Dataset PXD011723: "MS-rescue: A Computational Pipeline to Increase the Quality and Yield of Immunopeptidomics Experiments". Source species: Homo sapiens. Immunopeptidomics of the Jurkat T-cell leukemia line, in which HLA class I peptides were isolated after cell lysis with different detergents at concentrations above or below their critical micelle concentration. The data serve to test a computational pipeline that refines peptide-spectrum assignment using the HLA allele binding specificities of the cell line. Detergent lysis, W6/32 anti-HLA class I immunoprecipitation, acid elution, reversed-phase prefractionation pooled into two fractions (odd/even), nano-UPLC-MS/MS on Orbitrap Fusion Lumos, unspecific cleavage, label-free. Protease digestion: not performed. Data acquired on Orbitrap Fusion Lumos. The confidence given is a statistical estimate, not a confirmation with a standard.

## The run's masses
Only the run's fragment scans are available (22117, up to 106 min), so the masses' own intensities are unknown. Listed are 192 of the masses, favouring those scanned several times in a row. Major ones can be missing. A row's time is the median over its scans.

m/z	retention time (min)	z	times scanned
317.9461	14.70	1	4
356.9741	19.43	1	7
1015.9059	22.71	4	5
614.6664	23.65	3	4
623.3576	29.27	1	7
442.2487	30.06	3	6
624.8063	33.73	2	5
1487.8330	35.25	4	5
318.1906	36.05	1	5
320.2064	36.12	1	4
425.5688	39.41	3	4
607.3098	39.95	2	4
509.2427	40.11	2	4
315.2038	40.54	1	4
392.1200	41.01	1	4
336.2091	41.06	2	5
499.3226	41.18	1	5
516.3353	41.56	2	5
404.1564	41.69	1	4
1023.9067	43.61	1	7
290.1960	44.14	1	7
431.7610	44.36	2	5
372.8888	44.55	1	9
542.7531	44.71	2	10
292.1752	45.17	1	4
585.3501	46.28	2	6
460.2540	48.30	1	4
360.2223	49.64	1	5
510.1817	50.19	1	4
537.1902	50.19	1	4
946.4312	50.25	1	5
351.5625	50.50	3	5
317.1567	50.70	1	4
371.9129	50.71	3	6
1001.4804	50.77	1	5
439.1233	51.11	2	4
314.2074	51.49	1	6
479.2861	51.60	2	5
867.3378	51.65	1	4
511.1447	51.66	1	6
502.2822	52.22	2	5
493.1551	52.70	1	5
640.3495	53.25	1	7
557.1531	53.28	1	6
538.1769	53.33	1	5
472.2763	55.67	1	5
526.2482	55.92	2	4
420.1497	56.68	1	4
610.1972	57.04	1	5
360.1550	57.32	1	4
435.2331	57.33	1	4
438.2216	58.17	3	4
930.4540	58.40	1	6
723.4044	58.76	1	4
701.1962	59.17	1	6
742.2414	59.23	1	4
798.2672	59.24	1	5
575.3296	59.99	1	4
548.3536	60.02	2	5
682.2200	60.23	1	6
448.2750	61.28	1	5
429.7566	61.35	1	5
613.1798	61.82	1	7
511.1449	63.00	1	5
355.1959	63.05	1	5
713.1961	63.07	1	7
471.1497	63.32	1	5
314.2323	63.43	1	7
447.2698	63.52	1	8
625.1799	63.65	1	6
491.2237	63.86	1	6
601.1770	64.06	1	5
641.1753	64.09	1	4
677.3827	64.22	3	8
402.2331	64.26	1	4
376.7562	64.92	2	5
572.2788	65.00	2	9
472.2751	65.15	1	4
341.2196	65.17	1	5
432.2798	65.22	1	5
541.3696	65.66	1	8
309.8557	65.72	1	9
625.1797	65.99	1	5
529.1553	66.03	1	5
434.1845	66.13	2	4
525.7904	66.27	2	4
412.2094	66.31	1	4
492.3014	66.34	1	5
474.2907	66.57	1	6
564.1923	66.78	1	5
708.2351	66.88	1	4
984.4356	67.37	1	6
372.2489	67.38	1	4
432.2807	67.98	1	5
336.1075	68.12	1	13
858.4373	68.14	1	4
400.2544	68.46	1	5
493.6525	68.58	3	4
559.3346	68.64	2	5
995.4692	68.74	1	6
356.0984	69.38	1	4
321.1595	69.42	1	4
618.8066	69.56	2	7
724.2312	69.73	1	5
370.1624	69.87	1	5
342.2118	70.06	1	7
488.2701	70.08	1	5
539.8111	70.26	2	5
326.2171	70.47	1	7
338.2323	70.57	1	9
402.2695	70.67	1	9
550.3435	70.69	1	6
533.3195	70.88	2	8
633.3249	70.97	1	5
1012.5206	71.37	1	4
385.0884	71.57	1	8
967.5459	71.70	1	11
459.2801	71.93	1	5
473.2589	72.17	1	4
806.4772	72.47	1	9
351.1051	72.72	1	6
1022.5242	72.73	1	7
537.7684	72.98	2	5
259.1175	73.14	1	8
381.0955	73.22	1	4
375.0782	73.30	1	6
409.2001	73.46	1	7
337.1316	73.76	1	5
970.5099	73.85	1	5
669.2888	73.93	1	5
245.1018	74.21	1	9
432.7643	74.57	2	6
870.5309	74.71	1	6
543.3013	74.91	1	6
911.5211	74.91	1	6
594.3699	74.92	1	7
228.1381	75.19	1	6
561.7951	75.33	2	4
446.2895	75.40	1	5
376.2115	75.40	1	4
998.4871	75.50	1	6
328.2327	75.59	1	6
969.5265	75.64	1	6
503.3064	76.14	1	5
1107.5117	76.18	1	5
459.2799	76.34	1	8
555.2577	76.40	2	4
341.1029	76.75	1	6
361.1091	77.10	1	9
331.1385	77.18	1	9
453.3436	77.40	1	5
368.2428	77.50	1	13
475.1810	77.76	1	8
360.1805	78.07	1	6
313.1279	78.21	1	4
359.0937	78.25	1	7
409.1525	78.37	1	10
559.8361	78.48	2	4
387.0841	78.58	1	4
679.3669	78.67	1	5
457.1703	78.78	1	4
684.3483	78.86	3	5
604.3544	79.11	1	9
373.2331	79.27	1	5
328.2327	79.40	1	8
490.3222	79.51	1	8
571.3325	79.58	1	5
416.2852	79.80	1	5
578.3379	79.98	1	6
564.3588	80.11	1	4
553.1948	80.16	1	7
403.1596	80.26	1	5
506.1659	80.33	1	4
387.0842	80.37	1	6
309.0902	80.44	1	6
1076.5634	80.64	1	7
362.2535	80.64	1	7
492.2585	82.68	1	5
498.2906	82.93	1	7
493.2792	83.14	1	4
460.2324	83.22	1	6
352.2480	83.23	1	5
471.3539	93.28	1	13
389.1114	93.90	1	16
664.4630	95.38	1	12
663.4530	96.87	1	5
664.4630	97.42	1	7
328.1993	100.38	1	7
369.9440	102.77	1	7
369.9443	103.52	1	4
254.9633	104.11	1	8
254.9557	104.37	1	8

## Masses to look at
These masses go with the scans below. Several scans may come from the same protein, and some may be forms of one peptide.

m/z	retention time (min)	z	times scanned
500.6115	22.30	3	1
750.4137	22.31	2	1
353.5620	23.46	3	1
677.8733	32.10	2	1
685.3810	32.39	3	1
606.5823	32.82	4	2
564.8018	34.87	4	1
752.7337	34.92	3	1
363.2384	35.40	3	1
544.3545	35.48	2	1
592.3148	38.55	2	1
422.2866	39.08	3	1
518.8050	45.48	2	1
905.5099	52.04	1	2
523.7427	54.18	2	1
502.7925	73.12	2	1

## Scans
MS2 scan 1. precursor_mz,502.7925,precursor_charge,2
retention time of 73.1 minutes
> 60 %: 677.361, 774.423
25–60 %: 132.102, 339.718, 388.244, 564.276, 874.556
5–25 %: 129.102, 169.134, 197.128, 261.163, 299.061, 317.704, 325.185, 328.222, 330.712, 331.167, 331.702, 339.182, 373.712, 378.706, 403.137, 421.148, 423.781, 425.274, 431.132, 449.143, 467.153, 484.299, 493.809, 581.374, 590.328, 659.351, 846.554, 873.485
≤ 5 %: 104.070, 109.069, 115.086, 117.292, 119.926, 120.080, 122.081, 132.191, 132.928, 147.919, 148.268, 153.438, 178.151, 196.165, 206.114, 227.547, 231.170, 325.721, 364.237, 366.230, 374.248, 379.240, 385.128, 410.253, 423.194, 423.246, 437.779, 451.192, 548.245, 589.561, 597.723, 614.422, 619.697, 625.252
Rank 1: SPEHLLPVL - fairly confident
Protein: Signal recognition particle subunit SRP72 (SRP72, O76094)
What each peak is: 132.102: y1 +L, 231.170: y2 +V, 328.222: y3 +P, 451.192: b4, 564.276: b5 +L, 677.361: b6 +L, 339.182: b6^2, 774.423: b7 +P, 873.485: b8 +V, 659.351: b6-H2O, 378.706: b7-H2O^2, 423.194: a4, 590.328: PEHLL internal

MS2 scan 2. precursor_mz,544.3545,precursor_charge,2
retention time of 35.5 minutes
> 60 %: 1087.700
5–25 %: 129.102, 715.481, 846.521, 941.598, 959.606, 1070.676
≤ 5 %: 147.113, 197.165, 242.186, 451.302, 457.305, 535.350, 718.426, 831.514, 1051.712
Rank 1: KLMTVRIVK - confident
Protein: Small ribosomal subunit protein uS7 (RPS5, P46782)
What each peak is: 147.113: y1 +K, 715.481: y6, 846.521: y7 +M, 959.606: y8 +L, 242.186: b2 +KL, 941.598: b8, 129.102: y1-H2O, 535.350: precursor-H2O^2, 1087.700: precursor

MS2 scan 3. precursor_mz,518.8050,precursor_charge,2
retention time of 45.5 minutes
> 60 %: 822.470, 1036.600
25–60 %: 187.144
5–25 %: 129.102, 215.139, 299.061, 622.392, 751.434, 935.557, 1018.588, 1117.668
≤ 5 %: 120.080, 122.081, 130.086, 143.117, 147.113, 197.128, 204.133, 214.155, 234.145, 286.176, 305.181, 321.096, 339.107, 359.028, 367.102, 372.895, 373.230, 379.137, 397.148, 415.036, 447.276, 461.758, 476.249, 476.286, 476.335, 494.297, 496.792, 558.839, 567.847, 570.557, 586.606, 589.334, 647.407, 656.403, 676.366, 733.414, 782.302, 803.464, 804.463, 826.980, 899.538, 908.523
Rank 1: TLAEKFLSK - confident
Protein: Inositol polyphosphate multikinase (IPMK, Q8NFU5)
What each peak is: 147.113: y1 +K, 234.145: y2 +S, 494.297: y4 +FL, 622.392: y5 +K, 751.434: y6 +E, 822.470: y7 +A, 935.557: y8 +L, 215.139: b2 +TL, 286.176: b3 +A, 803.464: b7, 129.102: y1-H2O, 130.086: y1-NH3, 476.286: y4-H2O, 804.463: y7-H2O, 197.128: b2-H2O, 187.144: a2, 1036.600: precursor, 476.249: AEKF internal, 120.080: immonium F

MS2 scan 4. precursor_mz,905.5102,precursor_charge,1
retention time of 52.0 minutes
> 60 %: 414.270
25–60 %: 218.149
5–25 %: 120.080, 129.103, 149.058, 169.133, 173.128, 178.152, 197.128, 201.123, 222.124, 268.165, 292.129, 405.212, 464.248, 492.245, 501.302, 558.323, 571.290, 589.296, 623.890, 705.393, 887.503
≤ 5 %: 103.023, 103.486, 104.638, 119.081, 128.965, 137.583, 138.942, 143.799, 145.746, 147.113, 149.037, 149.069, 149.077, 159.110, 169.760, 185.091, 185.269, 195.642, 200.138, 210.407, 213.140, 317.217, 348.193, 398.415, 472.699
Rank 1: SLFGSPVAK - confident
Protein: Myocardin-related transcription factor B (MRTFB, Q9ULH7)
What each peak is: 147.113: y1 +K, 218.149: y2 +A, 317.217: y3 +V, 414.270: y4 +P, 501.302: y5 +S, 558.323: y6 +G, 705.393: y7 +F, 201.123: b2 +SL, 348.193: b3 +F, 405.212: b4 +G, 492.245: b5 +S, 589.296: b6 +P, 129.103: y1-H2O, 200.138: y2-H2O, 571.290: b6-H2O, 173.128: a2, 464.248: a5, 887.503: precursor-H2O, 169.133: PV-CO internal, 185.091: SP internal, 197.128: PV internal, 268.165: PVA internal, 292.129: FGS internal, 120.080: immonium F

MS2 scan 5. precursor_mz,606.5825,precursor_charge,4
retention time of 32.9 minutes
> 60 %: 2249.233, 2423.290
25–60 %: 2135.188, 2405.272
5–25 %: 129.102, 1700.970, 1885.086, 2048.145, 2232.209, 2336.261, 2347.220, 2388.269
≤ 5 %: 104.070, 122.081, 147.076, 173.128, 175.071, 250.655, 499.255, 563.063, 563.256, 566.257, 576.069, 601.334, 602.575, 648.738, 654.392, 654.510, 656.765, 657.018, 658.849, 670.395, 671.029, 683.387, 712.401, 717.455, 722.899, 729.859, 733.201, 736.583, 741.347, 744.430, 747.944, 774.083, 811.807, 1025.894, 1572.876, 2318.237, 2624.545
Rank 1: SSNSYAIKKKDELERVAKSNR - confident
Protein: Small ribosomal subunit protein uS7 (RPS5, P46782)
What each peak is: 601.334: y10^2, 658.849: y11^2 +D, 722.899: y12^2 +K, 1572.876: y13 +K, 1700.970: y14 +K, 1885.086: y16 +AI, 712.401: y18^3 +SY, 563.063: y19^4 +N, 2336.261: y20 +S, 175.071: b2 +SS, 2232.209: y19-NH3, 2318.237: y20-H2O, 147.076: a2, 2423.290: precursor

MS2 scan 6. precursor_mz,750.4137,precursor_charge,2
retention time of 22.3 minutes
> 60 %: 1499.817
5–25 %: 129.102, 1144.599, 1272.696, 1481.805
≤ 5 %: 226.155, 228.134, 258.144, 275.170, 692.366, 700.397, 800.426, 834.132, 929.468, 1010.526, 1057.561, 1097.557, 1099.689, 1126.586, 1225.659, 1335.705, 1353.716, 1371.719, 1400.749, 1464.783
Rank 1: VQKSKEYFSKQK - confident
Protein: Peroxiredoxin-1 (PRDX1, Q06830)
What each peak is: 275.170: y2 +QK, 800.426: y6, 929.468: y7 +E, 1057.561: y8 +K, 1144.599: y9 +S, 1272.696: y10 +K, 1400.749: y11 +Q, 228.134: b2 +VQ, 700.397: b6, 1010.526: b8 +YF, 1097.557: b9 +S, 1225.659: b10 +K, 1353.716: b11 +Q, 129.102: y1-H2O, 258.144: y2-NH3, 1126.586: y9-H2O, 692.366: y11-NH3^2, 1335.705: b11-H2O, 1499.817: precursor

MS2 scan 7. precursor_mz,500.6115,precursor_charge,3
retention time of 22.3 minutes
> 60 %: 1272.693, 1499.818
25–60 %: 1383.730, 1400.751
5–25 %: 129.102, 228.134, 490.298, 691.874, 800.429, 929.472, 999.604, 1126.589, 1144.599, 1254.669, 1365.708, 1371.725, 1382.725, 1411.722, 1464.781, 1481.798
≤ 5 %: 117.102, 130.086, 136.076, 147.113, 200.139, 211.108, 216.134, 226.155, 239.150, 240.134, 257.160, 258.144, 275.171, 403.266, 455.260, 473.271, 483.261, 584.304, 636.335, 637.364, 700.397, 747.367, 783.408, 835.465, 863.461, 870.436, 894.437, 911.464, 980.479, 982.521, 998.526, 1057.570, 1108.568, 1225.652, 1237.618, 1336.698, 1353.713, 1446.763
Same neutral mass as scan 6, at another charge and at about the same time. Shared peaks include scan 6's b11, y2, y6, y7, y8, y9, y10 and y11.
Rank 1: VQKSKEYFSKQK - confident
Protein: Peroxiredoxin-1 (PRDX1, Q06830)
What each peak is: 147.113: y1 +K, 275.171: y2 +Q, 403.266: y3 +K, 490.298: y4 +S, 637.364: y5 +F, 800.429: y6 +Y, 929.472: y7 +E, 1057.570: y8 +K, 1144.599: y9 +S, 1272.693: y10 +K, 1400.751: y11 +Q, 228.134: b2 +VQ, 700.397: b6, 863.461: b7 +Y, 1225.652: b10 +FSK, 1353.713: b11 +Q, 129.102: y1-H2O, 130.086: y1-NH3, 257.160: y2-H2O, 258.144: y2-NH3, 473.271: y4-NH3, 783.408: y6-NH3, 911.464: y7-H2O, 1126.589: y9-H2O, 1383.730: y11-NH3, 691.874: y11-H2O^2, 211.108: b2-NH3, 1336.698: b11-NH3, 200.139: a2, 835.465: a7, 1499.818: precursor, 216.134: KS internal, 136.076: immonium Y

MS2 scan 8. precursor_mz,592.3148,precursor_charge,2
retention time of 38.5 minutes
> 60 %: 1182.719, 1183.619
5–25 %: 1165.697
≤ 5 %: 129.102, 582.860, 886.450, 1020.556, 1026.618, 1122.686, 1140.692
Rank 1: not identified

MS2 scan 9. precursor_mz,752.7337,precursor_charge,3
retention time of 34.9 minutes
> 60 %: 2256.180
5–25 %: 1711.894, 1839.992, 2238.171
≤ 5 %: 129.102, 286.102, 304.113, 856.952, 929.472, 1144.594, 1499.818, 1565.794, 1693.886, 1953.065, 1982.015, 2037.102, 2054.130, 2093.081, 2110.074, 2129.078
Relative to scan 6, the neutral mass is about 756.37 Da heavier. Recurring here: that scan's y7 and y9. Shifted by that mass: that scan's b10 to 1982.015 (b17 here), b11 to 2110.074 (b18 here).
Rank 1: SDTIKPDVQKSKEYFSKQK - confident
Protein: Peroxiredoxin-1 (PRDX1, Q06830)
What each peak is: 929.472: y7, 1144.594: y9 +SK, 1499.818: y12 +VQK, 1711.894: y14 +PD, 1839.992: y15 +K, 1953.065: y16 +I, 2054.130: y17 +T, 304.113: b3 +SDT, 1982.015: b17, 2110.074: b18 +Q, 129.102: y1-H2O, 1693.886: y14-H2O, 2037.102: y17-NH3, 286.102: b3-H2O, 2256.180: precursor

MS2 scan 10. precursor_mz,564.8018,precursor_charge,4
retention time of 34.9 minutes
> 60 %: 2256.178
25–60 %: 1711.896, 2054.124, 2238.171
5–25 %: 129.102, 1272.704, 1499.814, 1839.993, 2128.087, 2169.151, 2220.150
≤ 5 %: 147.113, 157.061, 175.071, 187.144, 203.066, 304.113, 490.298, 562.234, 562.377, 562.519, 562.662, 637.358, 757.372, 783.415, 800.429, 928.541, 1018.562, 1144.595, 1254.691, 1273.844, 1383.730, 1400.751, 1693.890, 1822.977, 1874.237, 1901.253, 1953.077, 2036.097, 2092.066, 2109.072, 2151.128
The same neutral mass as scan 9, in a different charge state and at about the same time. The peaks in common include scan 9's b3, y9, y12, y14, y15, y16 and y17.
Rank 1: SDTIKPDVQKSKEYFSKQK - confident
Protein: Peroxiredoxin-1 (PRDX1, Q06830)
What each peak is: 147.113: y1 +K, 490.298: y4 +SKQ, 800.429: y6 +YF, 1144.595: y9 +SKE, 1400.751: y11 +QK, 1499.814: y12 +V, 1711.896: y14 +PD, 1839.993: y15 +K, 1953.077: y16 +I, 2054.124: y17 +T, 2169.151: y18 +D, 203.066: b2 +SD, 304.113: b3 +T, 757.372: b7, 129.102: y1-H2O, 1254.691: y10-H2O, 1383.730: y11-NH3, 1693.890: y14-H2O, 1822.977: y15-NH3, 2036.097: y17-H2O, 1018.562: y17-H2O^2, 2151.128: y18-H2O, 2092.066: b18-H2O, 175.071: a2, 2256.178: precursor

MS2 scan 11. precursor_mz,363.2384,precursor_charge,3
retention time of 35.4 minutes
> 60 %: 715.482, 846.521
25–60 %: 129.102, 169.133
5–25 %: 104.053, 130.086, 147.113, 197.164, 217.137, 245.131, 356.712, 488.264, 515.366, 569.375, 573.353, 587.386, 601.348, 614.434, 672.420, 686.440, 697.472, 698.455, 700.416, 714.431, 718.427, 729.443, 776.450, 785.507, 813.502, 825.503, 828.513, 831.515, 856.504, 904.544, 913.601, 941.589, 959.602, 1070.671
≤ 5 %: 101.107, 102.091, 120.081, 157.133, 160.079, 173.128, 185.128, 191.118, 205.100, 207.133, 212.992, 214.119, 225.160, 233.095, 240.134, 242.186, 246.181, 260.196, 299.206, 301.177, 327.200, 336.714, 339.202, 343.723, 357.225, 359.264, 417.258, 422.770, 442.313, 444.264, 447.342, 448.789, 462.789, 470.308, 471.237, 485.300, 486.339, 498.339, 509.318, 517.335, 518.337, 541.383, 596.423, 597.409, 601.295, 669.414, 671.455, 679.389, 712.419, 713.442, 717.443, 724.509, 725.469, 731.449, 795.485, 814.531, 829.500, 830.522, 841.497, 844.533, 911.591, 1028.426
Same neutral mass as scan 2, at another charge and at about the same time. Shared peaks include that scan's b2, b8, y1, y6, y7 and y8.
Rank 1: KLMTVRIVK - confident
Protein: Small ribosomal subunit protein uS7 (RPS5, P46782)
What each peak is: 147.113: y1 +K, 246.181: y2 +V, 359.264: y3 +I, 515.366: y4 +R, 614.434: y5 +V, 715.482: y6 +T, 846.521: y7 +M, 959.602: y8 +L, 242.186: b2 +KL, 729.443: b6, 941.589: b8 +IV, 129.102: y1-H2O, 130.086: y1-NH3, 498.339: y4-NH3, 597.409: y5-NH3, 299.206: y5-NH3^2, 697.472: y6-H2O, 698.455: y6-NH3, 828.513: y7-H2O, 829.500: y7-NH3, 225.160: b2-NH3, 712.419: b6-NH3, 356.712: b6-NH3^2, 825.503: b7-NH3, 462.789: b8-NH3^2, 101.107: a1, 913.601: a8, 205.100: MT-CO internal, 217.137: LM-CO internal, 233.095: MT internal, 245.131: LM internal, 357.225: TVR internal, 470.308: TVRI internal, 488.264: MTVR internal, 104.053: immonium M

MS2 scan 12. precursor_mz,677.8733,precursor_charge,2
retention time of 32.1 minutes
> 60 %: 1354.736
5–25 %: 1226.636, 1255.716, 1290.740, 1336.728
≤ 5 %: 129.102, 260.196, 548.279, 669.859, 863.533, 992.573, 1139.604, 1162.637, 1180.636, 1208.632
Rank 1: KSM[Oxidation]ETKVQFLK - fairly confident
Protein: Chitinase-3-like protein 2 (CHI3L2, Q15782)
What each peak is: 260.196: y2 +LK, 863.533: y7, 992.573: y8 +E, 1139.604: y9 +M[Oxidation], 1226.636: y10 +S, 548.279: b9^2, 1208.632: b10 +L, 129.102: y1-H2O, 1162.637: y10-CH4SO, 1180.636: a10, 1354.736: precursor

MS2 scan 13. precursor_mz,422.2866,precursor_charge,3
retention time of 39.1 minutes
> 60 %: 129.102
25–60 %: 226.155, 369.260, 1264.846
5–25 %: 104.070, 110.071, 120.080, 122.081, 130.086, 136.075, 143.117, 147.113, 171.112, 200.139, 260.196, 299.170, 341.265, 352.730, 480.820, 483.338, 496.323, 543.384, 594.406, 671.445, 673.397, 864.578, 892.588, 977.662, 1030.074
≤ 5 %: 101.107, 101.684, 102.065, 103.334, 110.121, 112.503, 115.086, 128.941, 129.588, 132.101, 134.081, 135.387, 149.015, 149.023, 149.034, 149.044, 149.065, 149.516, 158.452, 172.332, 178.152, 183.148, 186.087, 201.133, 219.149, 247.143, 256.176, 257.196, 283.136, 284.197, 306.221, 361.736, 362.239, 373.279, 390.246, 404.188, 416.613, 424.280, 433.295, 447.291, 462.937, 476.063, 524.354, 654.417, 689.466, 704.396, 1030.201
Rank 1: RVLPKQGILLK - confident
Protein: Vezatin (VEZT, Q9HBM0)
What each peak is: 147.113: y1 +K, 260.196: y2 +L, 373.279: y3 +L, 543.384: y5 +GI, 671.445: y6 +Q, 256.176: b2 +RV, 369.260: b3 +L, 594.406: b5 +PK, 361.736: b6^2 +Q, 390.246: b7^2 +G, 129.102: y1-H2O, 130.086: y1-NH3, 654.417: y6-NH3, 120.080: b2-NH3^2, 352.730: b6-H2O^2, 341.265: a3, 416.613: precursor-NH3^3, 1264.846: precursor, 284.197: GIL internal, 299.170: QGI internal, 101.107: immonium K

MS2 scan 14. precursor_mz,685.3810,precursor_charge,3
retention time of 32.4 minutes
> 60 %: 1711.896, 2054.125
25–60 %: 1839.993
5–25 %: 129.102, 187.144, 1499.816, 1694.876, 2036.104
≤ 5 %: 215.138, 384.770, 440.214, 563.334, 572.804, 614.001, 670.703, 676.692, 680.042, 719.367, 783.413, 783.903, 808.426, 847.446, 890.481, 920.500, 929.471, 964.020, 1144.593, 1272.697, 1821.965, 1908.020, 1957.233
Relative to scan 10, this peptide measures about 202.06 Da lighter. Shared peaks include that scan's y9, y12, y14 and y15.
Rank 1: TIKPDVQKSKEYFSKQK - confident
Protein: Peroxiredoxin-1 (PRDX1, Q06830)
What each peak is: 929.471: y7, 1144.593: y9 +SK, 572.804: y9^2, 1272.697: y10 +K, 1499.816: y12 +VQ, 1711.896: y14 +PD, 1839.993: y15 +K, 920.500: y15^2, 614.001: y15^3, 215.138: b2 +TI, 563.334: b10^2, 890.481: b15^2, 1908.020: b16 +Q, 129.102: y1-H2O, 1694.876: y14-NH3, 847.446: y14-H2O^2, 187.144: a2, 2054.125: precursor, 440.214: PDVQ internal

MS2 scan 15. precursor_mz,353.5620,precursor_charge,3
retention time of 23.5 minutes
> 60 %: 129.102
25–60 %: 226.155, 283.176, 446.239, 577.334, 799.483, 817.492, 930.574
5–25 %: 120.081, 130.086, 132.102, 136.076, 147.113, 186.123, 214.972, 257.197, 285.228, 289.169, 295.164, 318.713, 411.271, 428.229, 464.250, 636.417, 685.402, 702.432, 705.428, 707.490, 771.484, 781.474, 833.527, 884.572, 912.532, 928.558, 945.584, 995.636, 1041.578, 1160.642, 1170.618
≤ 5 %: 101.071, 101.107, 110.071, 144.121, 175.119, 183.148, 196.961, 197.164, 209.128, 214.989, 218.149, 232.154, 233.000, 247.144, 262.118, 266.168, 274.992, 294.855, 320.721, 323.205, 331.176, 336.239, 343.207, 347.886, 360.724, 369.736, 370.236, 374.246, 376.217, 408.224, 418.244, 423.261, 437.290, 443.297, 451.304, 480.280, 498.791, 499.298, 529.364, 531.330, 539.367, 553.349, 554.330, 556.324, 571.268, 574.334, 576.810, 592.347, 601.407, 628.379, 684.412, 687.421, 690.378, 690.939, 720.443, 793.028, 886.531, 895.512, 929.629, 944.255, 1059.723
Rank 1: KPKKPGKYI - confident
Protein: Transcription factor HIVEP2 (HIVEP2, P31629)
What each peak is: 132.102: y1 +I, 295.164: y2 +Y, 423.261: y3 +K, 480.280: y4 +G, 577.334: y5 +P, 289.169: y5^2, 705.428: y6 +K, 833.527: y7 +K, 930.574: y8 +P, 226.155: b2 +KP, 636.417: b6, 318.713: b6^2, 209.128: b2-NH3, 336.239: b3-H2O, 374.246: b7-NH3^2, 101.107: a1, 347.886: precursor-NH3^3, 283.176: KPG internal, 411.271: KKPG internal, 446.239: PGKY internal, 451.304: PKKP internal, 136.076: immonium Y

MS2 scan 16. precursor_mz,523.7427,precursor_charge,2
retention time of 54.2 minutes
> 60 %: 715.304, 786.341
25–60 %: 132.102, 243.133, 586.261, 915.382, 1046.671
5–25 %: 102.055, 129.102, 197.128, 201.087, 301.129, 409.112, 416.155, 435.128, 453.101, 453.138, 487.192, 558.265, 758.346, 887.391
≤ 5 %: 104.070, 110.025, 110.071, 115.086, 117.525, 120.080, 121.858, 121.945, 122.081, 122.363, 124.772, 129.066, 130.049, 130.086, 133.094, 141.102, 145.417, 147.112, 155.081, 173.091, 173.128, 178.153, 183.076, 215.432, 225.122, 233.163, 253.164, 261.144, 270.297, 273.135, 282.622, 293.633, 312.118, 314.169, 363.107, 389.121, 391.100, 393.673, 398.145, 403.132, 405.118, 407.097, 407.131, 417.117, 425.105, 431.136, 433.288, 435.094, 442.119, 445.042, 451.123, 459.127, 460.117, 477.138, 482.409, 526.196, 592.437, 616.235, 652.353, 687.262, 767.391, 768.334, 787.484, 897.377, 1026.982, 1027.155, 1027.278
Rank 1: HYDAVEAEL - confident
Protein: Protein FAM50A (FAM50A, Q14320) (or a close relative)
What each peak is: 132.102: y1 +L, 261.144: y2 +E, 301.129: b2 +HY, 416.155: b3 +D, 487.192: b4 +A, 586.261: b5 +V, 293.633: b5^2, 715.304: b6 +E, 786.341: b7 +A, 393.673: b7^2, 915.382: b8 +E, 243.133: y2-H2O, 314.169: y3-H2O, 398.145: b3-H2O, 768.334: b7-H2O, 897.377: b8-H2O, 273.135: a2, 558.265: a5, 758.346: a7, 887.391: a8, 173.091: EA-CO internal, 183.076: EA-H2O internal, 201.087: EA internal, 102.055: immonium E, 110.071: immonium H

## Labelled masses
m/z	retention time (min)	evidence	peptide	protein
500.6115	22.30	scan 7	VQKSKEYFSKQK	PRDX1
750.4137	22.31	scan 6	VQKSKEYFSKQK	PRDX1
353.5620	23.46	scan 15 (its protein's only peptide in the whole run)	KPKKPGKYI	HIVEP2 (rests on one peptide)
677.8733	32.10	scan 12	KSM[Oxidation]ETKVQFLK	CHI3L2
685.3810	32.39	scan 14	TIKPDVQKSKEYFSKQK	PRDX1
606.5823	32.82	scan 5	SSNSYAIKKKDELERVAKSNR	RPS5
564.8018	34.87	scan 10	SDTIKPDVQKSKEYFSKQK	PRDX1
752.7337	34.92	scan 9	SDTIKPDVQKSKEYFSKQK	PRDX1
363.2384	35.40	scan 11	KLMTVRIVK	RPS5
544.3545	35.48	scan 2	KLMTVRIVK	RPS5
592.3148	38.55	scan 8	not assigned	-
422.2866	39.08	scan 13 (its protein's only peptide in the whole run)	RVLPKQGILLK	VEZT (rests on one peptide)
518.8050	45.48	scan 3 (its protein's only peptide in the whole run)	TLAEKFLSK	IPMK (rests on one peptide)
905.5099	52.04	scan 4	SLFGSPVAK	MRTFB
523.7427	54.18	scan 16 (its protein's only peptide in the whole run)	HYDAVEAEL	FAM50A (or a close relative) (rests on one peptide)
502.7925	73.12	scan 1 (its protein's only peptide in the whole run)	SPEHLLPVL	SRP72 (rests on one peptide)

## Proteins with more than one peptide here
- Scans 2, 5 and 11: 2 peptides of Small ribosomal subunit protein uS7 (RPS5, P46782). These scans cover residues 86-94 and 184-204 of its 204 residues.
- Scans 6, 7, 9, 10 and 14: 3 peptides of Peroxiredoxin-1 (PRDX1, Q06830). These scans cover residues 181-199 of its 199 residues.